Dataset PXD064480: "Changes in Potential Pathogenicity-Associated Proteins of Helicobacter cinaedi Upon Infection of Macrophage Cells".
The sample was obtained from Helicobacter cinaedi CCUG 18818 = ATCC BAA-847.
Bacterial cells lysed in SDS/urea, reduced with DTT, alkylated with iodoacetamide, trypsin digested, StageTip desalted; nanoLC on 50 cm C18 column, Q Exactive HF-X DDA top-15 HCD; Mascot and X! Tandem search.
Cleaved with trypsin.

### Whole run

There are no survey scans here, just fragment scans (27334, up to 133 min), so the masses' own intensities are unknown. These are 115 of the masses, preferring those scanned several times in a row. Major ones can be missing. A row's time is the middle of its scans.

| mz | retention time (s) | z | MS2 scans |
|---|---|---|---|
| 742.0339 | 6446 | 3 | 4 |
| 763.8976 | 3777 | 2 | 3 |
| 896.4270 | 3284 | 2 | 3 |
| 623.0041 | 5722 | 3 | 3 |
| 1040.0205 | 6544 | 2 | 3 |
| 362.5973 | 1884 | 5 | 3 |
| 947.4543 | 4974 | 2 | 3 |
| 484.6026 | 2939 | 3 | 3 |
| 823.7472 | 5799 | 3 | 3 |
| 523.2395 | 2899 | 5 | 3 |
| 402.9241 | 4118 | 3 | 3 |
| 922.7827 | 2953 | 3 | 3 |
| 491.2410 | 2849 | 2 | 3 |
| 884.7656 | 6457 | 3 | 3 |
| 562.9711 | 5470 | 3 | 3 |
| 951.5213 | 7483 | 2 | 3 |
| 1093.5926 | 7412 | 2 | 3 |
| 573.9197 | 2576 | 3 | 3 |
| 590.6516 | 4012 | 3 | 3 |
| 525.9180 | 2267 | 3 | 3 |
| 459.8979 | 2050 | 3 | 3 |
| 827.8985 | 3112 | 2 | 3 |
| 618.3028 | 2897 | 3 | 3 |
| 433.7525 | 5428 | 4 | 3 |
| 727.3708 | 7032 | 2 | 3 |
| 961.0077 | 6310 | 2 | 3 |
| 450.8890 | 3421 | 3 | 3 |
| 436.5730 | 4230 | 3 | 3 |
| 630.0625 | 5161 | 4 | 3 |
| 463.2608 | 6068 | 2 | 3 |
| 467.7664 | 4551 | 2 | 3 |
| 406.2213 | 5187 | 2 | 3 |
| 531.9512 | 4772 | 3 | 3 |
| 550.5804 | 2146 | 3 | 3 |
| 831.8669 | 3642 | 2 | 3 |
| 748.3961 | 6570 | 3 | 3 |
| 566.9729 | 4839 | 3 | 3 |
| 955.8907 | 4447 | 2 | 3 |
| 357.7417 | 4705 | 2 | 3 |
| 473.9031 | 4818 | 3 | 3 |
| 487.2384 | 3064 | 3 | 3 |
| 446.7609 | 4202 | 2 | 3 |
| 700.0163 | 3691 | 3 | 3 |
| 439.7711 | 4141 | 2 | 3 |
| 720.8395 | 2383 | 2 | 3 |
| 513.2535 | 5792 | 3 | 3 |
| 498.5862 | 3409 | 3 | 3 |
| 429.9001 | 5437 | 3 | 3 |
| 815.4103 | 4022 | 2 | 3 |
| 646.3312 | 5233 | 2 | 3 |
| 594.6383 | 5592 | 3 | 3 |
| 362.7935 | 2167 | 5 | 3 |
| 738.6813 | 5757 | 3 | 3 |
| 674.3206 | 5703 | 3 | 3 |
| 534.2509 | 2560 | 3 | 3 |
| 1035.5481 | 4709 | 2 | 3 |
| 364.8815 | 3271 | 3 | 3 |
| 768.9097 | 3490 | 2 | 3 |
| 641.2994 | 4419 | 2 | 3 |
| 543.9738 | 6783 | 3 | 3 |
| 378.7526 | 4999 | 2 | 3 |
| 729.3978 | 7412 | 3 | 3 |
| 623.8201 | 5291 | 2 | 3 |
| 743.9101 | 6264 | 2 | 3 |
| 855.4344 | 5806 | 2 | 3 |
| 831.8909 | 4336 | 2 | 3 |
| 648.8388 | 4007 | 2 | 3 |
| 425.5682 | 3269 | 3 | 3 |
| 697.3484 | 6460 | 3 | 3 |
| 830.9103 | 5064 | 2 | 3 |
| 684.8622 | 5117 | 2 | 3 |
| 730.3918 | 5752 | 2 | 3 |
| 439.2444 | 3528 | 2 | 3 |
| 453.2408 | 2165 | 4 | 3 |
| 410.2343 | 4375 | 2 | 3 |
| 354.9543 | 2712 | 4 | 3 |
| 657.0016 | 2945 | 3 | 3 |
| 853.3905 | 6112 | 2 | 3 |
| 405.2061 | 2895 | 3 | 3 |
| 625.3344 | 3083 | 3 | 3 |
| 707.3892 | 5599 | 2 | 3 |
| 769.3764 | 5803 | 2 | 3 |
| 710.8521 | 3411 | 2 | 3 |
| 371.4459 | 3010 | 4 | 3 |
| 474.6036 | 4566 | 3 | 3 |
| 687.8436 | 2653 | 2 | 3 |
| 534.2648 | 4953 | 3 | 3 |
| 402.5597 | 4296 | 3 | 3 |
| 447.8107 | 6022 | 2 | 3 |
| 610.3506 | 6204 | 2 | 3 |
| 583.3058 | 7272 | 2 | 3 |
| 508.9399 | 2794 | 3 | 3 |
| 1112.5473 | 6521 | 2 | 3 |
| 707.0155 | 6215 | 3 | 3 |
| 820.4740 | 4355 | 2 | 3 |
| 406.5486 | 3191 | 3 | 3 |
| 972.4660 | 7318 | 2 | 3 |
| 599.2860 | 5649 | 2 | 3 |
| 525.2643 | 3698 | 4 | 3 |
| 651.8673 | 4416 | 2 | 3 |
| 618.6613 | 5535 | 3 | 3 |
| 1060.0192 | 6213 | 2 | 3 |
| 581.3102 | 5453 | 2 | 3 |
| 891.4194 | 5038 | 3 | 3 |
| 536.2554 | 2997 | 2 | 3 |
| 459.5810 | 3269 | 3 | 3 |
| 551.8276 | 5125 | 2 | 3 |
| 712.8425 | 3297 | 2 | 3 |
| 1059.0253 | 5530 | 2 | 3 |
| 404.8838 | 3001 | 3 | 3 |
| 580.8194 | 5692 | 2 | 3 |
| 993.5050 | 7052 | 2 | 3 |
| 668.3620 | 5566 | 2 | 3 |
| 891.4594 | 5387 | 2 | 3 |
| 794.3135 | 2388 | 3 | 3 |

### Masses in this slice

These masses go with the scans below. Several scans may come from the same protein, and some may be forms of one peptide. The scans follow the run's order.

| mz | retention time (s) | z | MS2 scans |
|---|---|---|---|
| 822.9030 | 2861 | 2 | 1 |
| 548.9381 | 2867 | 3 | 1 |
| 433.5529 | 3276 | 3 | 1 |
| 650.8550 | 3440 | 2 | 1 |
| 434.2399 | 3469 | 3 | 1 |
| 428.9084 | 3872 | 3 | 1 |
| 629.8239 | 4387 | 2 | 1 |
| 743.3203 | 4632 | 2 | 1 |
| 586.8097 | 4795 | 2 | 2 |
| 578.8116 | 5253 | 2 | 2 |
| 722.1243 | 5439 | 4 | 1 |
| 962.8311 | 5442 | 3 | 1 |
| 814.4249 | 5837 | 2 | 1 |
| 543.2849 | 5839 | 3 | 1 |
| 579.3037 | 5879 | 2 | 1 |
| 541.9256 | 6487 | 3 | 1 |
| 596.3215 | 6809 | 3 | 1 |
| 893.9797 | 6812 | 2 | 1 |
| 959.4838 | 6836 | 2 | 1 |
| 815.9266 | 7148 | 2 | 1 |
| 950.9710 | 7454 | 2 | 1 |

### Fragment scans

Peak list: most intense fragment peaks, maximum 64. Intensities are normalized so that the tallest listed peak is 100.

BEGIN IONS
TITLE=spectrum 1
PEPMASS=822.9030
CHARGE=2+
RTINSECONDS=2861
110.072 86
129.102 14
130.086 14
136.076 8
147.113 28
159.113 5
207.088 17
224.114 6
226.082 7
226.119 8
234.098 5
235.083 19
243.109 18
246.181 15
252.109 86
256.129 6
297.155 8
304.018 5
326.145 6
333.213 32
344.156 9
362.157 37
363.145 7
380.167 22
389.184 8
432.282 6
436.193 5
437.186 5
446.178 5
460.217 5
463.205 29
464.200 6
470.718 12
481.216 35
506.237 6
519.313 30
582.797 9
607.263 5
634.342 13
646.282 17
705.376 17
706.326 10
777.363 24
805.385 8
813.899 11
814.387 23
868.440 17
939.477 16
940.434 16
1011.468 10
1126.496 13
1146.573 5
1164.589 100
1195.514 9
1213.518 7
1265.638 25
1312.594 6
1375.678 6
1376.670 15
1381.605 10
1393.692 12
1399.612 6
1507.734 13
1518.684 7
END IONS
Assignments: 147.113 (y1 +K); 246.181 (y2 +V); 333.213 (y3 +S); 432.282 (y4 +V); 519.313 (y5 +S); 634.342 (y6 +D); 705.376 (y7 +A); 868.440 (y8 +Y); 939.477 (y9 +A); 1164.589 (y11 +PQ); 582.797 (y11(2+)); 1265.638 (y12 +T); 1393.692 (y13 +Q); 1507.734 (y14 +N); 252.109 (b2 +HN); 380.167 (b3 +Q); 481.216 (b4 +T); 706.326 (b6 +PQ); 777.363 (b7 +A); 389.184 (b7(2+)); 940.434 (b8 +Y); 470.718 (b8(2+)); 1011.468 (b9 +A); 506.237 (b9(2+)); 1126.496 (b10 +D); 1213.518 (b11 +S); 607.263 (b11(2+)); 1312.594 (b12 +V); 1399.612 (b13 +S); 129.102 (y1-H2O); 130.086 (y1-NH3); 1146.573 (y11-H2O); 1375.678 (y13-H2O); 1376.670 (y13-NH3); 234.098 (b2-H2O); 235.083 (b2-NH3); 362.157 (b3-H2O); 363.145 (b3-NH3); 463.205 (b4-H2O); 1195.514 (b11-H2O); 1381.605 (b13-H2O); 224.114 (a2); 813.899 (precursor-H2O(2+)); 814.387 (precursor-NH3(2+)); 226.119 (internal PQ); 243.109 (internal NQ); 297.155 (internal PQA); 326.145 (internal NQT-H2O); 344.156 (internal NQT); 460.217 (internal PQAY); 646.282 (internal PQAYAD); 110.072 (imm. H); 136.076 (imm. Y)
Proposed sequence: HNQTPQAYADSVSVK
ID confidence: 99%
From: Methionine--tRNA ligase (metG, A0ABN0BCT8)

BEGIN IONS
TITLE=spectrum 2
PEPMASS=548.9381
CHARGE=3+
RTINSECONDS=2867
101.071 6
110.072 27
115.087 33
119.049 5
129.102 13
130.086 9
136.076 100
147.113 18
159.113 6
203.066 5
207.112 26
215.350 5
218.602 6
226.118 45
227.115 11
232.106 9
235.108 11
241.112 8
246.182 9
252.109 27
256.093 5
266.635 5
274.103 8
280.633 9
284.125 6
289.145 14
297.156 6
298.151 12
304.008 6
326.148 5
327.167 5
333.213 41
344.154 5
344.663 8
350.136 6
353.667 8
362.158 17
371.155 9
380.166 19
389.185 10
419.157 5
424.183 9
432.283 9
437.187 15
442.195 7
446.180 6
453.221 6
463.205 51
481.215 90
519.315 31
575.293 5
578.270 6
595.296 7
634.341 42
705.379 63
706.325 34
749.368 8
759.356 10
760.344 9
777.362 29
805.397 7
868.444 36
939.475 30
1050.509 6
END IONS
The same neutral mass as scan 1, at another charge and at about the same time. Shared peaks include scan 1's y2, y3, y4, y5, y6, y7, y8 and y9.
Assignments: 147.113 (y1 +K); 246.182 (y2 +V); 333.213 (y3 +S); 432.283 (y4 +V); 519.315 (y5 +S); 634.341 (y6 +D); 705.379 (y7 +A); 868.444 (y8 +Y); 939.475 (y9 +A); 252.109 (b2 +HN); 380.166 (b3 +Q); 481.215 (b4 +T); 241.112 (b4(2+)); 578.270 (b5 +P); 706.325 (b6 +Q); 353.667 (b6(2+)); 777.362 (b7 +A); 389.185 (b7(2+)); 129.102 (y1-H2O); 130.086 (y1-NH3); 1050.509 (y10-NH3); 362.158 (b3-H2O); 463.205 (b4-H2O); 232.106 (b4-H2O(2+)); 280.633 (b5-H2O(2+)); 344.663 (b6-H2O(2+)); 759.356 (b7-H2O); 760.344 (b7-NH3); 453.221 (a4); 749.368 (a7); 203.066 (internal DS); 207.112 (internal AY-CO); 226.118 (internal PQ); 235.108 (internal AY); 256.093 (internal ADS-H2O); 274.103 (internal ADS); 297.156 (internal PQA); 326.148 (internal NQT-H2O); 327.167 (internal QTP); 344.154 (internal NQT); 350.136 (internal YAD); 101.071 (imm. Q); 110.072 (imm. H); 136.076 (imm. Y)
Proposed sequence: HNQTPQAYADSVSVK
ID confidence: 99%
From: Methionine--tRNA ligase (metG, A0ABN0BCT8)

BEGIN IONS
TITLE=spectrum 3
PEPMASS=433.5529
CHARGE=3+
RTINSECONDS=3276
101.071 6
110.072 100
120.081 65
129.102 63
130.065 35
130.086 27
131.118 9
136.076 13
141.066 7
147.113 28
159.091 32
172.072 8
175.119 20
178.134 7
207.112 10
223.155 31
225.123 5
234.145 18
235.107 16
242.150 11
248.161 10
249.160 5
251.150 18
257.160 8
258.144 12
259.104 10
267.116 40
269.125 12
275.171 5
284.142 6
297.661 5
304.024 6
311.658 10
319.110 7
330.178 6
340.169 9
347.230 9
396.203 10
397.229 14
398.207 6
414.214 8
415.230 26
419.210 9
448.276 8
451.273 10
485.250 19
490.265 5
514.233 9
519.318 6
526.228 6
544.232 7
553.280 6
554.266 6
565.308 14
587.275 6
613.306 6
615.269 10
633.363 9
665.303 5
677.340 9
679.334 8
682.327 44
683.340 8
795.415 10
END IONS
Assignments: 147.113 (y1 +K); 248.161 (y2 +T); 677.340 (y5 +GWW); 251.150 (b2 +HI); 414.214 (b3 +Y); 485.250 (b4 +A); 311.658 (b5(2+) +H); 679.334 (b6 +G); 340.169 (b6(2+)); 129.102 (y1-H2O); 130.086 (y1-NH3); 396.203 (b3-H2O); 223.155 (a2); 110.072 (imm. H); 136.076 (imm. Y); 159.091 (imm. W)
Proposed sequence: HIYAHGWWTK
ID confidence: 99%
From: Methionine--tRNA ligase (metG, A0ABN0BCT8)

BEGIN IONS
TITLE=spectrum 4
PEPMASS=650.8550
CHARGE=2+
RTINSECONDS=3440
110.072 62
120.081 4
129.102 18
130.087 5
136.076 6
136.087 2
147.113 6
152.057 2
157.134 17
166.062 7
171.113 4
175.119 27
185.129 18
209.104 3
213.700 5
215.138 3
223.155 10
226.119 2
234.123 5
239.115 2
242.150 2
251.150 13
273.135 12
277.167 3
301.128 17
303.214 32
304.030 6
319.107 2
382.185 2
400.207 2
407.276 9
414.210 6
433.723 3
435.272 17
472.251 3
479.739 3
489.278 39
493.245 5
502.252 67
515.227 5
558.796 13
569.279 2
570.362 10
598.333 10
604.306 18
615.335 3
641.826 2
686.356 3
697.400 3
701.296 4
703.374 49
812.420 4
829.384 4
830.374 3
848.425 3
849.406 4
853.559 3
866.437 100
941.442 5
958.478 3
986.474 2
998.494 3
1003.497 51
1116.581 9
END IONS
Assignments: 147.113 (y1 +K); 303.214 (y2 +R); 853.559 (y8); 319.107 (b3 +M(ox)GN); 998.494 (b10); 129.102 (y1-H2O); 130.087 (y1-NH3)
Proposed sequence: M(ox)GNEGLIPGLRK
ID confidence: 90%
From: Small ribosomal subunit protein uS14 (rpsZ, A0AAI8MM92)

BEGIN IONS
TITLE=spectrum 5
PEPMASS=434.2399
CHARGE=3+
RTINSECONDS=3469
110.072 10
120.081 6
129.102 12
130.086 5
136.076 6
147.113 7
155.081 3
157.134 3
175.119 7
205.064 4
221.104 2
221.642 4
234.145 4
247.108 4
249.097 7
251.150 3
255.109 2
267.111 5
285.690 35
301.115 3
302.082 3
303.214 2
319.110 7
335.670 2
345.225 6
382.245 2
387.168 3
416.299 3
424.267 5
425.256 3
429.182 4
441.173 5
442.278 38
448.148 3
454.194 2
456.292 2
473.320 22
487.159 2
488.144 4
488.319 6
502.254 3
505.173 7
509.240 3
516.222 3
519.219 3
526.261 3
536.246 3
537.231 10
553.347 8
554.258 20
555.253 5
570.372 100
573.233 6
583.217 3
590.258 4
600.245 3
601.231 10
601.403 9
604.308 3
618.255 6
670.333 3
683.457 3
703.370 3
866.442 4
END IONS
Same neutral mass as scan 4, at another charge and at about the same time. Shared peaks include scan 4's b3, y1 and y2.
Assignments: 147.113 (y1 +K); 303.214 (y2 +R); 416.299 (y3 +L); 473.320 (y4 +G); 570.372 (y5 +P); 285.690 (y5(2+)); 683.457 (y6 +I); 205.064 (b2 +M(ox)G); 319.110 (b3 +N); 448.148 (b4 +E); 505.173 (b5 +G); 618.255 (b6 +L); 129.102 (y1-H2O); 130.086 (y1-NH3); 456.292 (y4-NH3); 553.347 (y5-NH3); 255.109 (b3-CH4SO); 302.082 (b3-NH3); 441.173 (b5-CH4SO); 487.159 (b5-H2O); 488.144 (b5-NH3); 554.258 (b6-CH4SO); 600.245 (b6-H2O); 601.231 (b6-NH3); 590.258 (a6); 155.081 (internal PG); 301.115 (internal GNE); 424.267 (internal PGLR)
Proposed sequence: M(ox)GNEGLIPGLRK
ID confidence: 99%
From: Small ribosomal subunit protein uS14 (rpsZ, A0AAI8MM92)

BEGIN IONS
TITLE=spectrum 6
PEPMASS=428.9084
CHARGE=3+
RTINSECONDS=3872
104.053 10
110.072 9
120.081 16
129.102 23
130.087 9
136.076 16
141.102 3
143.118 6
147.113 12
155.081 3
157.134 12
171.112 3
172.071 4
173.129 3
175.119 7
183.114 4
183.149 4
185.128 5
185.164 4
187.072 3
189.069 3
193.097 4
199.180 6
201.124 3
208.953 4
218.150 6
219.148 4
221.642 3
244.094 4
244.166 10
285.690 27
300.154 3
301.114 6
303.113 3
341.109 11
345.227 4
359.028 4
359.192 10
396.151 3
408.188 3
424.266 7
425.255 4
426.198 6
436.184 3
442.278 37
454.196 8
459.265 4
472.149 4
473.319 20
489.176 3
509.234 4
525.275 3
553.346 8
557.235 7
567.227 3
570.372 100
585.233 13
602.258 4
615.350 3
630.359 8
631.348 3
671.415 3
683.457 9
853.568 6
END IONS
Compared with scan 4, the neutral mass is about 15.99 Da lighter. Shared peaks include that scan's y1 and y8. Moved by the same mass: that scan's b3 to 303.113.
Assignments: 147.113 (y1 +K); 473.319 (y4 +GLR); 570.372 (y5 +P); 285.690 (y5(2+)); 683.457 (y6 +I); 853.568 (y8 +GL); 189.069 (b2 +MG); 303.113 (b3 +N); 489.176 (b5 +EG); 602.258 (b6 +L); 129.102 (y1-H2O); 130.087 (y1-NH3); 553.346 (y5-NH3); 472.149 (b5-NH3); 585.233 (b6-NH3); 143.118 (internal GL-CO); 155.081 (internal PG); 171.112 (internal GL); 172.071 (internal GN); 187.072 (internal EG); 244.094 (internal NE); 300.154 (internal EGL); 301.114 (internal GNE); 424.266 (internal PGLR); 104.053 (imm. M)
Proposed sequence: MGNEGLIPGLRK
ID confidence: 99%
From: Small ribosomal subunit protein uS14 (rpsZ, A0AAI8MM92)

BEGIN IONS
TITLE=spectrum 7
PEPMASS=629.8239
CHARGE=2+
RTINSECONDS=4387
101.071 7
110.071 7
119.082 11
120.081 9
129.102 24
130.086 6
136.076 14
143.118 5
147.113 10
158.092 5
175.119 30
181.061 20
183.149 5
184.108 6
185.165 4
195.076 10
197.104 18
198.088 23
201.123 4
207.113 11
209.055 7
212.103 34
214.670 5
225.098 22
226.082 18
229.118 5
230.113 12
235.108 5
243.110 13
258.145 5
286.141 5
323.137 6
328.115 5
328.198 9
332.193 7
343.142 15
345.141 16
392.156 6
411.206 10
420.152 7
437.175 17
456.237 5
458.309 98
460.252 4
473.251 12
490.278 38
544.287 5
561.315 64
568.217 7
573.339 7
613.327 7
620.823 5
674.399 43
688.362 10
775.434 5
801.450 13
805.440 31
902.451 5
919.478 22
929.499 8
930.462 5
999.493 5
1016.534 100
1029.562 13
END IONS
Assignments: 175.119 (y1 +R); 490.278 (y4 +PAF); 561.315 (y5 +A); 674.399 (y6 +I); 805.440 (y7 +M); 919.478 (y8 +N); 1016.534 (y9 +P); 243.110 (b2 +QN); 158.092 (y1-NH3); 473.251 (y4-NH3); 544.287 (y5-NH3); 902.451 (y8-NH3); 225.098 (b2-H2O); 226.082 (b2-NH3); 323.137 (b3-NH3); 437.175 (b4-NH3); 568.217 (b5-NH3); 101.071 (a1); 184.108 (internal NP-CO); 212.103 (internal NP); 343.142 (internal PNM); 120.081 (imm. F)
Proposed sequence: QNPNMIAPAFR
ID confidence: 99%
From: Methionine--tRNA ligase (metG, A0ABN0BCT8)

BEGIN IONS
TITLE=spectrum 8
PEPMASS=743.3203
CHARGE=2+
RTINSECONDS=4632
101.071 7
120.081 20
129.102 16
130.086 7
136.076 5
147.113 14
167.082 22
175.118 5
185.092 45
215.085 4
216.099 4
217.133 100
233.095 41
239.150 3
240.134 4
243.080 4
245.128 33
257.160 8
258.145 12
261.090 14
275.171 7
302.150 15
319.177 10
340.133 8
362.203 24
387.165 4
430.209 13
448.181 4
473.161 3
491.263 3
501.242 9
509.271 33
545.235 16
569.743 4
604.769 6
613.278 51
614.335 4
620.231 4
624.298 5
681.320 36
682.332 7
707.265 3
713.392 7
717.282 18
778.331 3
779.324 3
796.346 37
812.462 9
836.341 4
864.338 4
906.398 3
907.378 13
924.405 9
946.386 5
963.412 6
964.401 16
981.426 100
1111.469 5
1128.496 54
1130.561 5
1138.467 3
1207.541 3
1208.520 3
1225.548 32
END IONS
Assignments: 147.113 (y1 +K); 275.171 (y2 +Q); 362.203 (y3 +S); 509.271 (y4 +F); 624.298 (y5 +D); 681.320 (y6 +G); 796.346 (y7 +D); 924.405 (y8 +Q); 981.426 (y9 +G); 1128.496 (y10 +F); 1225.548 (y11 +P); 613.278 (y11(2+)); 261.090 (b2 +EM); 129.102 (y1-H2O); 130.086 (y1-NH3); 257.160 (y2-H2O); 258.145 (y2-NH3); 491.263 (y4-H2O); 778.331 (y7-H2O); 779.324 (y7-NH3); 906.398 (y8-H2O); 907.378 (y8-NH3); 963.412 (y9-H2O); 964.401 (y9-NH3); 1111.469 (y10-NH3); 1207.541 (y11-H2O); 1208.520 (y11-NH3); 604.769 (y11-NH3(2+)); 243.080 (b2-H2O); 340.133 (b3-H2O); 233.095 (a2); 216.099 (internal SQ); 217.133 (internal PF-CO); 245.128 (internal PF); 302.150 (internal PFG); 430.209 (internal PFGQ); 448.181 (internal FGQD); 545.235 (internal PFGQD); 101.071 (imm. Q); 120.081 (imm. F)
Proposed sequence: EMPFGQDGDFSQK
ID confidence: 99%
From: Methionine--tRNA ligase (metG, A0ABN0BCT8)

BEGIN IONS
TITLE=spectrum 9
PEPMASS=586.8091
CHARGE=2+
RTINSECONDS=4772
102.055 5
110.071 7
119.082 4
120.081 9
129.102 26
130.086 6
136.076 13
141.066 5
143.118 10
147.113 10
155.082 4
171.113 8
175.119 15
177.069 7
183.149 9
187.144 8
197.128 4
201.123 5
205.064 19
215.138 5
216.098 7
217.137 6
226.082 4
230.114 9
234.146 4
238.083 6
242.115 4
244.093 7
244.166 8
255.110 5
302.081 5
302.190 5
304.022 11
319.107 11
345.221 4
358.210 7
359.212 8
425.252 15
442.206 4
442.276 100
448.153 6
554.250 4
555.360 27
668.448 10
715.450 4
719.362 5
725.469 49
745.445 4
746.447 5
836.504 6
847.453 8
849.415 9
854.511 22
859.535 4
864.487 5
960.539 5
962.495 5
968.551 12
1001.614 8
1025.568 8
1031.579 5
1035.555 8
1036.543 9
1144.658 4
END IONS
Compared with scan 4, the neutral mass is about 128.09 Da lighter. Recurring here: scan 4's b3. Moved by the same mass: that scan's y2 to 175.119 (y1 here), y8 to 725.469 (y7 here).
Assignments: 175.119 (y1 +R); 345.221 (y3 +GL); 442.276 (y4 +P); 555.360 (y5 +I); 668.448 (y6 +L); 725.469 (y7 +G); 854.511 (y8 +E); 968.551 (y9 +N); 1025.568 (y10 +G); 205.064 (b2 +M(ox)G); 319.107 (b3 +N); 448.153 (b4 +E); 425.252 (y4-NH3); 836.504 (y8-H2O); 141.066 (b2-CH4SO); 255.110 (b3-CH4SO); 302.081 (b3-NH3); 177.069 (a2); 143.118 (internal GL-CO); 155.082 (internal PG); 171.113 (internal GL); 102.055 (imm. E)
Proposed sequence: M(ox)GNEGLIPGLR
ID confidence: 99%
From: Small ribosomal subunit protein uS14 (rpsZ, A0AAI8MM92)
Probably mixed in: NEATSLLAIKDSEQLK, 3+, precursor 587.32. Ions: 147.113 (y1); 244.093 (b2); 719.362 (y6); 847.453 (y7); 960.539 (y8); 1031.579 (y9); 1144.658 (y10)

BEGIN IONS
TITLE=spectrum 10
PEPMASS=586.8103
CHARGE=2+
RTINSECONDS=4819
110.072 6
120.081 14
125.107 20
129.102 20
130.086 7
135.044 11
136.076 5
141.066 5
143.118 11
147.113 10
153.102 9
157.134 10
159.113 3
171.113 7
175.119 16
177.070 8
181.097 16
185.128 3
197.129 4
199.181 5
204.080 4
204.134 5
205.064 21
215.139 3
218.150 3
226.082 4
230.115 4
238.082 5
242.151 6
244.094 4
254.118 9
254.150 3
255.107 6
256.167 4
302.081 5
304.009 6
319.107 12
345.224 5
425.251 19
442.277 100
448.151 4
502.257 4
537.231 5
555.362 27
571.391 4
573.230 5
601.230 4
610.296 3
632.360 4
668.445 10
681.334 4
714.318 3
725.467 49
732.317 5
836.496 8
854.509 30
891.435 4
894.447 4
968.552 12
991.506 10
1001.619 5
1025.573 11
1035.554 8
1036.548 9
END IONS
The same precursor as scan 9. Recurring here: that scan's y3, y4, y5, y6, y7, y8, y9 and y10.
Assignments: 175.119 (y1 +R); 345.224 (y3 +GL); 442.277 (y4 +P); 555.362 (y5 +I); 668.445 (y6 +L); 725.467 (y7 +G); 854.509 (y8 +E); 968.552 (y9 +N); 1025.573 (y10 +G); 205.064 (b2 +M(ox)G); 319.107 (b3 +N); 448.151 (b4 +E); 425.251 (y4-NH3); 836.496 (y8-H2O); 141.066 (b2-CH4SO); 255.107 (b3-CH4SO); 302.081 (b3-NH3); 601.230 (b6-NH3); 714.318 (b7-NH3); 177.070 (a2); 143.118 (internal GL-CO); 171.113 (internal GL); 226.082 (internal NE-H2O); 244.094 (internal NE)
Proposed sequence: M(ox)GNEGLIPGLR
ID confidence: 99%
From: Small ribosomal subunit protein uS14 (rpsZ, A0AAI8MM92)

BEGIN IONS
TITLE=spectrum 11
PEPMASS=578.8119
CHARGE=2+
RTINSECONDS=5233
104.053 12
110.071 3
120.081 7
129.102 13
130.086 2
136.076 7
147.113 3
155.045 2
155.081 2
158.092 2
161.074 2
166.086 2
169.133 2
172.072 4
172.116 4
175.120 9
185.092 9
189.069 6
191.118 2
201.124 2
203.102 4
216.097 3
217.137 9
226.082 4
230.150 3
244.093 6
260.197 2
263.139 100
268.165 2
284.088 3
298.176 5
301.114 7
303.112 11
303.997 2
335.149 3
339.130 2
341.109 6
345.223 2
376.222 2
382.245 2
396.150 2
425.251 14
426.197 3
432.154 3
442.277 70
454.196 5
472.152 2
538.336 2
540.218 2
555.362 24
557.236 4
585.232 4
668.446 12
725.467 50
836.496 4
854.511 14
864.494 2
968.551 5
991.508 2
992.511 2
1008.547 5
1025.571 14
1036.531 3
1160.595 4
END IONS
Relative to scan 9, this peptide measures about 15.99 Da lighter. Shared peaks include that scan's y3, y4, y5, y6, y7, y8, y9 and y10. Shifted by that mass: scan 9's b2 to 189.069, b3 to 303.112, b4 to 432.154.
Assignments: 175.120 (y1 +R); 345.223 (y3 +GL); 442.277 (y4 +P); 555.362 (y5 +I); 668.446 (y6 +L); 725.467 (y7 +G); 854.511 (y8 +E); 968.551 (y9 +N); 1025.571 (y10 +G); 189.069 (b2 +MG); 303.112 (b3 +N); 432.154 (b4 +E); 158.092 (y1-NH3); 425.251 (y4-NH3); 538.336 (y5-NH3); 836.496 (y8-H2O); 1008.547 (y10-NH3); 472.152 (b5-NH3); 585.232 (b6-NH3); 161.074 (a2); 155.081 (internal PG); 172.072 (internal GN); 216.097 (internal NE-CO); 226.082 (internal NE-H2O); 244.093 (internal NE); 268.165 (internal IPG); 301.114 (internal GNE); 104.053 (imm. M)
Proposed sequence: MGNEGLIPGLR
ID confidence: 99%
From: Small ribosomal subunit protein uS14 (rpsZ, A0AAI8MM92)

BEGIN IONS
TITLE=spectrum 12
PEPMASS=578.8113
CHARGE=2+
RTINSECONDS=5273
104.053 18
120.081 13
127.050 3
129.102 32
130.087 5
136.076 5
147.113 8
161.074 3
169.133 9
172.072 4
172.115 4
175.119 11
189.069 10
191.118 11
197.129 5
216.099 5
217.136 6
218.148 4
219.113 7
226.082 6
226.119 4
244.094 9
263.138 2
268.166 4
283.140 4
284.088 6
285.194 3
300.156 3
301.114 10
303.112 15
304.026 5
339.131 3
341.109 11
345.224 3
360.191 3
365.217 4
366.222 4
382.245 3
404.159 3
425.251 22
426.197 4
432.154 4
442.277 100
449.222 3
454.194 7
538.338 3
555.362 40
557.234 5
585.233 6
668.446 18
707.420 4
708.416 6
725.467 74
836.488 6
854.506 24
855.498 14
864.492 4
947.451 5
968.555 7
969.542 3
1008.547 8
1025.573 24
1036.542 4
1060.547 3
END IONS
Same precursor as scan 11. Shared peaks include scan 11's y3, y4, y5, y6, y7, y8, y9 and y10.
Assignments: 175.119 (y1 +R); 345.224 (y3 +GL); 442.277 (y4 +P); 555.362 (y5 +I); 668.446 (y6 +L); 725.467 (y7 +G); 854.506 (y8 +E); 968.555 (y9 +N); 1025.573 (y10 +G); 189.069 (b2 +MG); 303.112 (b3 +N); 432.154 (b4 +E); 425.251 (y4-NH3); 538.338 (y5-NH3); 1008.547 (y10-NH3); 585.233 (b6-NH3); 161.074 (a2); 404.159 (a4); 172.072 (internal GN); 216.099 (internal NE-CO); 226.082 (internal NE-H2O); 244.094 (internal NE); 268.166 (internal IPG); 300.156 (internal EGL); 301.114 (internal GNE); 104.053 (imm. M)
Proposed sequence: MGNEGLIPGLR
ID confidence: 99%
From: Small ribosomal subunit protein uS14 (rpsZ, A0AAI8MM92)

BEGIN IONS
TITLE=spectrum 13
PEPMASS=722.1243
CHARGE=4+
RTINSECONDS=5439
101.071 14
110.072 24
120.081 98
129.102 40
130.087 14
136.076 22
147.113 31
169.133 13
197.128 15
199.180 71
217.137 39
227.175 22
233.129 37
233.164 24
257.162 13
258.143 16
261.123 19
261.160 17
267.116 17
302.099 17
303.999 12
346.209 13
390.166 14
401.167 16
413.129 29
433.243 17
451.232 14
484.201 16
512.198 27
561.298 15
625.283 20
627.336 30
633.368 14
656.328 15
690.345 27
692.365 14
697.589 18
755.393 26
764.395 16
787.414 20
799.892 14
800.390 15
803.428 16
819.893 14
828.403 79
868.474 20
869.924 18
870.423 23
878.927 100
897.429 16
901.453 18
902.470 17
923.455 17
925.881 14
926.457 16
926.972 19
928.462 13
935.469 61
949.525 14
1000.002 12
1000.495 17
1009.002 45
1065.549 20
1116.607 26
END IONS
Assignments: 147.113 (y1 +K); 346.209 (y3 +AQ); 433.243 (y4 +S); 561.298 (y5 +Q); 690.345 (y6 +E); 803.428 (y7 +I); 1116.607 (y10 +GQK); 627.336 (y11(2+) +H); 799.892 (y14(2+) +TDE); 828.403 (y15(2+) +G); 878.927 (y16(2+) +T); 935.469 (y17(2+) +L); 1009.002 (y18(2+) +F); 1065.549 (y19(2+) +L); 227.175 (b2 +IL); 656.328 (b6); 755.393 (b7 +V); 868.474 (b8 +L); 129.102 (y1-H2O); 130.087 (y1-NH3); 257.162 (y2-H2O); 258.143 (y2-NH3); 819.893 (y15-NH3(2+)); 869.924 (y16-H2O(2+)); 870.423 (y16-NH3(2+)); 926.457 (y17-H2O(2+)); 1000.002 (y18-H2O(2+)); 1000.495 (y18-NH3(2+)); 199.180 (a2); 233.164 (internal LF-CO); 261.160 (internal LF); 302.099 (internal GED); 401.167 (internal GEDV); 101.071 (imm. Q); 110.072 (imm. H); 120.081 (imm. F); 800.390 (y14(2+)+i)
Proposed sequence: ILQGEDVLFLTGTDEHGQKIEQSAQK via the M+1 peak
ID confidence: 99%
From: Methionine--tRNA ligase (metG, A0ABN0BCT8)

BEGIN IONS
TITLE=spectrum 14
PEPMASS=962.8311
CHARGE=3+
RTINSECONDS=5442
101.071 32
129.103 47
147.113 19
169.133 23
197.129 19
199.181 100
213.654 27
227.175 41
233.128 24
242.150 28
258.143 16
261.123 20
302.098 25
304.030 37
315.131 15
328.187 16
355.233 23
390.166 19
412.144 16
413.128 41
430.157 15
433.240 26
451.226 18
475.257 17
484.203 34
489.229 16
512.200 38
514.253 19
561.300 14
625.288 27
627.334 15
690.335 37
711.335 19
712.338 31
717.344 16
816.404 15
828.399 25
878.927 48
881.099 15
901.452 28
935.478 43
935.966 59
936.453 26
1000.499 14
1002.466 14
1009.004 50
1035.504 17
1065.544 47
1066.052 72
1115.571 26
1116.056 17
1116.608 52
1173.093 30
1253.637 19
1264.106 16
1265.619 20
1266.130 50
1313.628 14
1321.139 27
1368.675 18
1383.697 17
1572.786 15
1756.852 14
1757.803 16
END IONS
Assignments: 147.113 (y1 +K); 433.240 (y4 +SAQ); 561.300 (y5 +Q); 690.335 (y6 +E); 1116.608 (y10); 627.334 (y11(2+) +H); 828.399 (y15(2+)); 1756.852 (y16 +T); 878.927 (y16(2+)); 935.478 (y17(2+) +L); 1009.004 (y18(2+) +F); 1065.544 (y19(2+) +L); 1265.619 (y23(2+)); 227.175 (b2 +IL); 355.233 (b3 +Q); 129.103 (y1-H2O); 258.143 (y2-NH3); 1000.499 (y18-NH3(2+)); 1321.139 (y24-NH3(2+)); 199.181 (a2); 302.098 (internal GED); 315.131 (internal QGE); 328.187 (internal DVL); 430.157 (internal QGED); 475.257 (internal DVLF); 101.071 (imm. Q); 1066.052 (y19(2+)+i); 1266.130 (y23(2+)+i)
Proposed sequence: ILQGEDVLFLTGTDEHGQKIEQSAQK via the M+2 peak
ID confidence: 99%
From: Methionine--tRNA ligase (metG, A0ABN0BCT8)

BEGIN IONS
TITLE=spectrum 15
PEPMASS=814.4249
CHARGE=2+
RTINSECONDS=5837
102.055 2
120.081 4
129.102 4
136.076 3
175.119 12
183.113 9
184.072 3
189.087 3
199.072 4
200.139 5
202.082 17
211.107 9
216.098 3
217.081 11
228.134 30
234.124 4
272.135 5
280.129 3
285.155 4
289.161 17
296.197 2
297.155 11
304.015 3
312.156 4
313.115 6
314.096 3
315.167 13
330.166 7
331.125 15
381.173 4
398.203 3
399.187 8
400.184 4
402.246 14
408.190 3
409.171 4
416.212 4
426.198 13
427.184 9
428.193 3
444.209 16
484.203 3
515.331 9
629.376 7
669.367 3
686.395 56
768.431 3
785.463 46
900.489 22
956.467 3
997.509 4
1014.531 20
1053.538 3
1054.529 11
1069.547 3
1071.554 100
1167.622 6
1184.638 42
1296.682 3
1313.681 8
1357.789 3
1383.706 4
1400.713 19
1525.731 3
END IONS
Assignments: 175.119 (y1 +R); 289.161 (y2 +N); 402.246 (y3 +L); 515.331 (y4 +L); 629.376 (y5 +N); 686.395 (y6 +G); 785.463 (y7 +V); 900.489 (y8 +D); 1014.531 (y9 +N); 1071.554 (y10 +G); 1184.638 (y11 +L); 1313.681 (y12 +E); 1400.713 (y13 +S); 228.134 (b2 +IN); 315.167 (b3 +S); 444.209 (b4 +E); 272.135 (y2-NH3); 669.367 (y6-NH3); 768.431 (y7-NH3); 997.509 (y9-NH3); 1053.538 (y10-H2O); 1054.529 (y10-NH3); 1167.622 (y11-NH3); 211.107 (b2-NH3); 297.155 (b3-H2O); 426.198 (b4-H2O); 427.184 (b4-NH3); 200.139 (a2); 416.212 (a4); 184.072 (internal NS-H2O); 189.087 (internal SE-CO); 199.072 (internal SE-H2O); 202.082 (internal NS); 217.081 (internal SE); 285.155 (internal LGN); 312.156 (internal SEL-H2O); 313.115 (internal NSE-H2O); 330.166 (internal SEL); 331.125 (internal NSE); 400.184 (internal LGND); 102.055 (imm. E)
Proposed sequence: INSELGNDVGNLLNR
ID confidence: 99%
From: Methionine--tRNA ligase (metG, A0ABN0BCT8)

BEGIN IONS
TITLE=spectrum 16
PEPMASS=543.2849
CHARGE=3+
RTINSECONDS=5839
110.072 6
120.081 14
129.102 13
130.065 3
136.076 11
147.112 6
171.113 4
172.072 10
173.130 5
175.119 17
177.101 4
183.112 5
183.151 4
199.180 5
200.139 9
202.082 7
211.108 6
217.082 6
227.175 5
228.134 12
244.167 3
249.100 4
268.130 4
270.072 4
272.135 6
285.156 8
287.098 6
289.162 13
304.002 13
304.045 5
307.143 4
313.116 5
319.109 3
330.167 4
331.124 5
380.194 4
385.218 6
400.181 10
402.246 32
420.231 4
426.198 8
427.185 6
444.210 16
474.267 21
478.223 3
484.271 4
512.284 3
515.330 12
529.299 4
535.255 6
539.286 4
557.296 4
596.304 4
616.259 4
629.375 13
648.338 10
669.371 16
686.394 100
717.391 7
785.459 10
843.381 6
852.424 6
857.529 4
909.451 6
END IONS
The same neutral mass as scan 15, in a different charge state and at about the same time. Recurring here: scan 15's b4, y1, y2, y3, y4, y5, y6 and y7.
Assignments: 175.119 (y1 +R); 289.162 (y2 +N); 402.246 (y3 +L); 515.330 (y4 +L); 629.375 (y5 +N); 686.394 (y6 +G); 785.459 (y7 +V); 228.134 (b2 +IN); 444.210 (b4 +SE); 557.296 (b5 +L); 843.381 (b8 +GND); 272.135 (y2-NH3); 385.218 (y3-NH3); 669.371 (y6-NH3); 648.338 (y12-H2O(2+)); 211.108 (b2-NH3); 426.198 (b4-H2O); 427.185 (b4-NH3); 539.286 (b5-H2O); 596.304 (b6-H2O); 200.139 (a2); 529.299 (a5); 171.113 (internal LG); 172.072 (internal GN); 199.180 (internal LL-CO); 202.082 (internal NS); 217.082 (internal SE); 227.175 (internal LL); 285.156 (internal LGN); 287.098 (internal GND); 313.116 (internal NSE-H2O); 330.167 (internal SEL); 331.124 (internal NSE); 400.181 (internal LGND)
Proposed sequence: INSELGNDVGNLLNR
ID confidence: 99%
From: Methionine--tRNA ligase (metG, A0ABN0BCT8)

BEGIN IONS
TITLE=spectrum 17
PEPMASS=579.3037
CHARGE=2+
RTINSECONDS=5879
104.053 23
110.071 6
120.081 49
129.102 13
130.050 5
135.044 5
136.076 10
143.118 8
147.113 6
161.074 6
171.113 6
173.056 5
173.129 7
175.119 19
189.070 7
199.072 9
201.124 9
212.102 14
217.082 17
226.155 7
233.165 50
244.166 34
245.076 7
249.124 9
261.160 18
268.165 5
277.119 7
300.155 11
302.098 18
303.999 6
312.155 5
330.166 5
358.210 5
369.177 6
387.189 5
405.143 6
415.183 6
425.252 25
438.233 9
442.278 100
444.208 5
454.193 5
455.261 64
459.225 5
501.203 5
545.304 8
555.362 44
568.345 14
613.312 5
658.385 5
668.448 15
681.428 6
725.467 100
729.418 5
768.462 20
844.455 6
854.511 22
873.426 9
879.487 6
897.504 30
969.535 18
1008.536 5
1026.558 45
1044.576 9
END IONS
Compared with scan 11, this peptide measures about 0.98 Da heavier. Shared peaks include scan 11's b2, y1, y4, y5, y6, y7 and y8. Shifted by that mass: scan 11's y9 to 969.535, y10 to 1026.558.
Assignments: 175.119 (y1 +R); 442.278 (y4 +PGL); 555.362 (y5 +I); 668.448 (y6 +L); 725.467 (y7 +G); 854.511 (y8 +E); 969.535 (y9 +N(deam)); 1026.558 (y10 +G); 189.070 (b2 +MG); 425.252 (y4-NH3); 161.074 (a2); 143.118 (internal GL-CO); 171.113 (internal GL); 173.056 (internal GN(deam)); 217.082 (internal N(deam)E-CO); 245.076 (internal N(deam)E); 268.165 (internal IPG); 300.155 (internal EGL); 302.098 (internal GN(deam)E); 415.183 (internal N(deam)EGL); 104.053 (imm. M)
Proposed sequence: MGN(deam)EGLIPGLR
ID confidence: 99%
From: Small ribosomal subunit protein uS14 (rpsZ, A0AAI8MM92)

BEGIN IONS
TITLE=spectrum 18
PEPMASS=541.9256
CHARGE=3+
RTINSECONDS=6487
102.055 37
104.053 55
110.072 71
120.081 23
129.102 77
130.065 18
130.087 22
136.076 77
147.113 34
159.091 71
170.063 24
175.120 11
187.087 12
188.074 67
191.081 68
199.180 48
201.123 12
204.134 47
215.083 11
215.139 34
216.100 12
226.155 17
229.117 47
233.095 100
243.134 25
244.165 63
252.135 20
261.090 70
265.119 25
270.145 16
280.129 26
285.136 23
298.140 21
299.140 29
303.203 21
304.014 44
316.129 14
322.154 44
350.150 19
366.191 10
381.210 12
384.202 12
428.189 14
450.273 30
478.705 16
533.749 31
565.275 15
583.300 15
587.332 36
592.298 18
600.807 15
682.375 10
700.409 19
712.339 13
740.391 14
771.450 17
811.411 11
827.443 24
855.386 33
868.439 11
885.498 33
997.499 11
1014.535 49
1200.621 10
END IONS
Assignments: 147.113 (y1 +K); 204.134 (y2 +G); 303.203 (y3 +V); 450.273 (y4 +F); 587.332 (y5 +H); 700.409 (y6 +L); 771.450 (y7 +A); 885.498 (y8 +N); 1014.535 (y9 +E); 1200.621 (y10 +W); 600.807 (y10(2+)); 261.090 (b2 +ME); 129.102 (y1-H2O); 130.087 (y1-NH3); 997.499 (y9-NH3); 592.298 (y10-NH3(2+)); 233.095 (a2); 285.136 (internal HF); 316.129 (internal WE); 322.154 (internal YW-CO); 350.150 (internal YW); 384.202 (internal HFV); 102.055 (imm. E); 104.053 (imm. M); 110.072 (imm. H); 120.081 (imm. F); 136.076 (imm. Y); 159.091 (imm. W)
Proposed sequence: MEYWENALHFVGK
ID confidence: 99%
From: Methionine--tRNA ligase (metG, A0ABN0BCT8)

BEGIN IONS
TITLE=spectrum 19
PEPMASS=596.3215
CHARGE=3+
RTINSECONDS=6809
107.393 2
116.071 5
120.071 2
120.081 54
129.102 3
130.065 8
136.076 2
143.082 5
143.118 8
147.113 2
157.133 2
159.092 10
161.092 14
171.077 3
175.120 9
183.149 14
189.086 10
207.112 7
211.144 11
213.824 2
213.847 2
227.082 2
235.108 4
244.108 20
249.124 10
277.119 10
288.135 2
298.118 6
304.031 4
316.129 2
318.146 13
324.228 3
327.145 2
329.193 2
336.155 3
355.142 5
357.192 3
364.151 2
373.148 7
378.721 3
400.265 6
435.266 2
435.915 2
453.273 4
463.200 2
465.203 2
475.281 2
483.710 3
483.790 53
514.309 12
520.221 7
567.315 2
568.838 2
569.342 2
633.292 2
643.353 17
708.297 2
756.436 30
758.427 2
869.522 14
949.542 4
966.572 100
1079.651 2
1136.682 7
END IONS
Assignments: 175.120 (y1 +R); 400.265 (y3 +PK); 514.309 (y4 +N); 643.353 (y5 +E); 756.436 (y6 +L); 378.721 (y6(2+)); 869.522 (y7 +L); 435.266 (y7(2+)); 966.572 (y8 +P); 483.790 (y8(2+)); 1079.651 (y9 +I); 1136.682 (y10 +G); 568.838 (y10(2+)); 189.086 (b2 +TS); 336.155 (b3 +F); 465.203 (b4 +E); 708.297 (b6 +WG); 949.542 (y8-NH3); 475.281 (y8-NH3(2+)); 171.077 (b2-H2O); 318.146 (b3-H2O); 161.092 (a2); 183.149 (internal IP-CO); 207.112 (internal SF-CO); 211.144 (internal IP); 235.108 (internal SF); 244.108 (internal WG); 249.124 (internal FE-CO); 277.119 (internal FE); 288.135 (internal EW-CO); 298.118 (internal EW-H2O); 316.129 (internal EW); 324.228 (internal IPL); 355.142 (internal EWG-H2O); 357.192 (internal WGI); 364.151 (internal SFE); 373.148 (internal EWG); 453.273 (internal PLLE); 463.200 (internal FEW); 520.221 (internal FEWG); 567.315 (internal PLLEN); 120.081 (imm. F); 159.092 (imm. W); 569.342 (y10(2+)+i)
Proposed sequence: TSFEWGIPLLENPKR
ID confidence: 99%
From: Methionine--tRNA ligase (metG, A0ABN0BCT8)

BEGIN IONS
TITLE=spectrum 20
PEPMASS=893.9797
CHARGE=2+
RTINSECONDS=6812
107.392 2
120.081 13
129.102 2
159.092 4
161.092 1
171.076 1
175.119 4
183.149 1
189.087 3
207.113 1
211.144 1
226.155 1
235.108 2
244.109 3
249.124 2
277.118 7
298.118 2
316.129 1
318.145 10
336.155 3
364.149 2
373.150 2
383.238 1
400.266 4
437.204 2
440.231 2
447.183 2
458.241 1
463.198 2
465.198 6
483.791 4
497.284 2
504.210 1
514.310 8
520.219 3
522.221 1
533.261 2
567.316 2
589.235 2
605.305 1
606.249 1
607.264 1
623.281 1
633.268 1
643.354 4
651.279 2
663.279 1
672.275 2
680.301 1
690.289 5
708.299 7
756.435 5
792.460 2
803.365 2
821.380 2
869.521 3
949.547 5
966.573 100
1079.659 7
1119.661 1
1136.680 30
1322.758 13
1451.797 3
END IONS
The same neutral mass as scan 19, in a different charge state and at about the same time. Shared peaks include scan 19's y4, y5, y6, y7, y8, y8(2+), y9 and y10.
Assignments: 175.119 (y1 +R); 400.266 (y3 +PK); 514.310 (y4 +N); 643.354 (y5 +E); 756.435 (y6 +L); 869.521 (y7 +L); 966.573 (y8 +P); 483.791 (y8(2+)); 1079.659 (y9 +I); 1136.680 (y10 +G); 1322.758 (y11 +W); 1451.797 (y12 +E); 189.087 (b2 +TS); 336.155 (b3 +F); 465.198 (b4 +E); 651.279 (b5 +W); 708.299 (b6 +G); 821.380 (b7 +I); 383.238 (y3-NH3); 497.284 (y4-NH3); 949.547 (y8-NH3); 1119.661 (y10-NH3); 171.076 (b2-H2O); 318.145 (b3-H2O); 447.183 (b4-H2O); 633.268 (b5-H2O); 690.289 (b6-H2O); 803.365 (b7-H2O); 161.092 (a2); 437.204 (a4); 623.281 (a5); 680.301 (a6); 183.149 (internal IP-CO); 207.113 (internal SF-CO); 211.144 (internal IP); 226.155 (internal PK); 235.108 (internal SF); 244.109 (internal WG); 249.124 (internal FE-CO); 277.118 (internal FE); 298.118 (internal EW-H2O); 316.129 (internal EW); 364.149 (internal SFE); 373.150 (internal EWG); 463.198 (internal FEW); 520.219 (internal FEWG); 567.316 (internal PLLEN); 120.081 (imm. F); 159.092 (imm. W)
Proposed sequence: TSFEWGIPLLENPKR
ID confidence: 99%
From: Methionine--tRNA ligase (metG, A0ABN0BCT8)

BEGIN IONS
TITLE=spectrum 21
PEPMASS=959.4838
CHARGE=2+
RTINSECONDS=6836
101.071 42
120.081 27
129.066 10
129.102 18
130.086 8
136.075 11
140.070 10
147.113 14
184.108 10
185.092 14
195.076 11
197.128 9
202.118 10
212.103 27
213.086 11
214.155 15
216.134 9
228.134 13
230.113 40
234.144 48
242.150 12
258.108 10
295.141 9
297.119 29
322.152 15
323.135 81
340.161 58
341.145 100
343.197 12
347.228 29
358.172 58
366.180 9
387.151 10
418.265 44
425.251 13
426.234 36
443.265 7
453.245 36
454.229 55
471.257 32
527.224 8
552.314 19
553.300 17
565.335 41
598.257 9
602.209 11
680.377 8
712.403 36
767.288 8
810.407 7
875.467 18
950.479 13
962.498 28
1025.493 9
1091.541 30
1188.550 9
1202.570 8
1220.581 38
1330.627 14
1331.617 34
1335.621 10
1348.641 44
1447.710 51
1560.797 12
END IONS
Assignments: 147.113 (y1 +K); 234.144 (y2 +S); 347.228 (y3 +L); 418.265 (y4 +A); 565.335 (y5 +F); 712.403 (y6 +F); 875.467 (y7 +Y); 962.498 (y8 +S); 1091.541 (y9 +E); 1220.581 (y10 +E); 1348.641 (y11 +Q); 1447.710 (y12 +V); 1560.797 (y13 +I); 230.113 (b2 +QT); 358.172 (b3 +Q); 471.257 (b4 +I); 129.102 (y1-H2O); 130.086 (y1-NH3); 216.134 (y2-H2O); 1202.570 (y10-H2O); 1330.627 (y11-H2O); 1331.617 (y11-NH3); 212.103 (b2-H2O); 213.086 (b2-NH3); 340.161 (b3-H2O); 341.145 (b3-NH3); 453.245 (b4-H2O); 454.229 (b4-NH3); 552.314 (b5-H2O); 553.300 (b5-NH3); 680.377 (b6-H2O); 1025.493 (b9-H2O); 1188.550 (b10-H2O); 1335.621 (b11-H2O); 101.071 (a1); 202.118 (a2); 950.479 (precursor-H2O(2+)); 214.155 (internal QI-CO); 228.134 (internal VQ); 242.150 (internal QI); 258.108 (internal QE); 295.141 (internal FF); 343.197 (internal TQI); 366.180 (internal FFA); 387.151 (internal QEE); 120.081 (imm. F); 136.075 (imm. Y)
Proposed sequence: QTQIVQEESYFFALSK
ID confidence: 99%
From: Methionine--tRNA ligase (metG, A0ABN0BCT8)

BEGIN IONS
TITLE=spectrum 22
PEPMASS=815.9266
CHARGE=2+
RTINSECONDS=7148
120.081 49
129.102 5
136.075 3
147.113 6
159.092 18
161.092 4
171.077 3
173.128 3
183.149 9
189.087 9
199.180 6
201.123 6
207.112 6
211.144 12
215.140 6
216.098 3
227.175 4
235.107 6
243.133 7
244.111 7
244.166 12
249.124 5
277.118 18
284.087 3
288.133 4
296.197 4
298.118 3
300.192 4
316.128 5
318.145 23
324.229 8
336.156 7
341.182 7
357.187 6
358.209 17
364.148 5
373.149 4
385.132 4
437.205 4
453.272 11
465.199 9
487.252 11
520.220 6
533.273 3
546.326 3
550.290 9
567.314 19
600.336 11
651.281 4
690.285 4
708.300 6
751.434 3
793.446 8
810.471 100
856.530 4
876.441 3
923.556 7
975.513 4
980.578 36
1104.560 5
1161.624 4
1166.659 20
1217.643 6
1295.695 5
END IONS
Relative to scan 19, this peptide measures about 156.10 Da lighter. The peaks in common include that scan's b2, b3, b4 and b6. Moved by the same mass: scan 19's y3 to 244.166 (y2 here), y4 to 358.209 (y3 here), y5 to 487.252 (y4 here), y6 to 600.336 (y5 here), y8 to 810.471 (y7 here).
Assignments: 147.113 (y1 +K); 244.166 (y2 +P); 358.209 (y3 +N); 487.252 (y4 +E); 600.336 (y5 +L); 810.471 (y7 +PL); 923.556 (y8 +I); 980.578 (y9 +G); 1166.659 (y10 +W); 1295.695 (y11 +E); 189.087 (b2 +TS); 336.156 (b3 +F); 465.199 (b4 +E); 651.281 (b5 +W); 708.300 (b6 +G); 129.102 (y1-H2O); 341.182 (y3-NH3); 793.446 (y7-NH3); 453.272 (y8-H2O(2+)); 171.077 (b2-H2O); 318.145 (b3-H2O); 690.285 (b6-H2O); 161.092 (a2); 437.205 (a4); 183.149 (internal IP-CO); 199.180 (internal LL-CO); 207.112 (internal SF-CO); 211.144 (internal IP); 215.140 (internal LE-CO); 227.175 (internal LL); 235.107 (internal SF); 243.133 (internal LE); 249.124 (internal FE-CO); 277.118 (internal FE); 288.133 (internal EW-CO); 298.118 (internal EW-H2O); 316.128 (internal EW); 324.229 (internal IPL); 364.148 (internal SFE); 373.149 (internal EWG); 520.220 (internal FEWG); 567.314 (internal PLLEN); 120.081 (imm. F); 159.092 (imm. W)
Proposed sequence: TSFEWGIPLLENPK
ID confidence: 99%
From: Methionine--tRNA ligase (metG, A0ABN0BCT8)

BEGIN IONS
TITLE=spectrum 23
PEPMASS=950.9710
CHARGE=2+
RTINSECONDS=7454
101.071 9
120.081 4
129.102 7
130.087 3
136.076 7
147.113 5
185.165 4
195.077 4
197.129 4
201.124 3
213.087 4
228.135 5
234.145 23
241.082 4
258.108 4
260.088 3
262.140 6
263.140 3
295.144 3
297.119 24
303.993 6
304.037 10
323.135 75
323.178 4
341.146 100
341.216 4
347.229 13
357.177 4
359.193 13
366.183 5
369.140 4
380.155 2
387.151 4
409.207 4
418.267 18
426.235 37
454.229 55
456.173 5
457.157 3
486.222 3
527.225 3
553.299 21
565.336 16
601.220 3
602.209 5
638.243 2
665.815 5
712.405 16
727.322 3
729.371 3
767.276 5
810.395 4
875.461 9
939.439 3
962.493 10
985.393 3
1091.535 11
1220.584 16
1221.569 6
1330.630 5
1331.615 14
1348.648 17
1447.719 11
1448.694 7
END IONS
Relative to scan 21, the neutral mass is about 17.03 Da lighter. Shared peaks include scan 21's y5, y6, y7, y8, y9, y10, y11 and y12. Moved by the same mass: that scan's b2 to 213.087, b3 to 341.146, b4 to 454.229.
Assignments: 147.113 (y1 +K); 234.145 (y2 +S); 347.229 (y3 +L); 418.267 (y4 +A); 565.336 (y5 +F); 712.405 (y6 +F); 875.461 (y7 +Y); 962.493 (y8 +S); 1091.535 (y9 +E); 1220.584 (y10 +E); 1348.648 (y11 +Q); 1447.719 (y12 +V); 213.087 (b2 +(pyro)-QT); 341.146 (b3 +Q); 454.229 (b4 +I); 553.299 (b5 +V); 810.395 (b7 +QE); 939.439 (b8 +E); 129.102 (y1-H2O); 130.087 (y1-NH3); 1330.630 (y11-H2O); 1331.615 (y11-NH3); 665.815 (y11-H2O(2+)); 195.077 (b2-H2O); 323.135 (b3-H2O); 426.235 (a4); 201.124 (internal LS); 228.135 (internal VQ); 258.108 (internal QE); 295.144 (internal FF); 341.216 (internal QIV); 357.177 (internal VQE); 366.183 (internal FFA); 369.140 (internal QEE-H2O); 387.151 (internal QEE); 486.222 (internal VQEE); 101.071 (imm. Q); 120.081 (imm. F); 136.076 (imm. Y)
Proposed sequence: (pyro)-QTQIVQEESYFFALSK
ID confidence: 99%
From: Methionine--tRNA ligase (metG, A0ABN0BCT8)

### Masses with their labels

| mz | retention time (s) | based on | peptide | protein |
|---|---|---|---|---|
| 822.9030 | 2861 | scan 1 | HNQTPQAYADSVSVK | metG |
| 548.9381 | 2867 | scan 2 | HNQTPQAYADSVSVK | metG |
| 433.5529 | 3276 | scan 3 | HIYAHGWWTK | metG |
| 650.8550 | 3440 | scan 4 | M(ox)GNEGLIPGLRK | rpsZ |
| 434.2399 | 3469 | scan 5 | M(ox)GNEGLIPGLRK | rpsZ |
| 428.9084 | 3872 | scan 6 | MGNEGLIPGLRK | rpsZ |
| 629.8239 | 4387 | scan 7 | QNPNMIAPAFR | metG |
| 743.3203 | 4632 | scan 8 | EMPFGQDGDFSQK | metG |
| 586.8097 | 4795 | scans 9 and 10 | M(ox)GNEGLIPGLR | rpsZ |
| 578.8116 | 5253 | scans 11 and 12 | MGNEGLIPGLR | rpsZ |
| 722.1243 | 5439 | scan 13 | ILQGEDVLFLTGTDEHGQKIEQSAQK via the M+1 peak | metG |
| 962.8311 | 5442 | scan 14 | ILQGEDVLFLTGTDEHGQKIEQSAQK via the M+2 peak | metG |
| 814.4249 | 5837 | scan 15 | INSELGNDVGNLLNR | metG |
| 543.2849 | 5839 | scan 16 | INSELGNDVGNLLNR | metG |
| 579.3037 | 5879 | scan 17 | MGN(deam)EGLIPGLR | rpsZ |
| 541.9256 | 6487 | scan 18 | MEYWENALHFVGK | metG |
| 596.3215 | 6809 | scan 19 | TSFEWGIPLLENPKR | metG |
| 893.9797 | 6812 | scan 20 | TSFEWGIPLLENPKR | metG |
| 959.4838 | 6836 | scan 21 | QTQIVQEESYFFALSK | metG |
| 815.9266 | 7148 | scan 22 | TSFEWGIPLLENPK | metG |
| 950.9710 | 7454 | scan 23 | (pyro)-QTQIVQEESYFFALSK | metG |

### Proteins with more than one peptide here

- Scans 1, 2, 3, 7, 8, 13, 14, 15, 16, 18, 19, 20, 21, 22 and 23: 10 peptides of Methionine--tRNA ligase (metG, A0ABN0BCT8). These scans cover residues 37-77, 151-166, 177-187, 207-221, 252-264, 288-297, 331-343 and 349-363 of its 655 residues.
- Scans 4, 5, 6, 9, 10, 11, 12 and 17: 2 peptides of Small ribosomal subunit protein uS14 (rpsZ, A0AAI8MM92). These scans cover residues 47-58 of its 61 residues.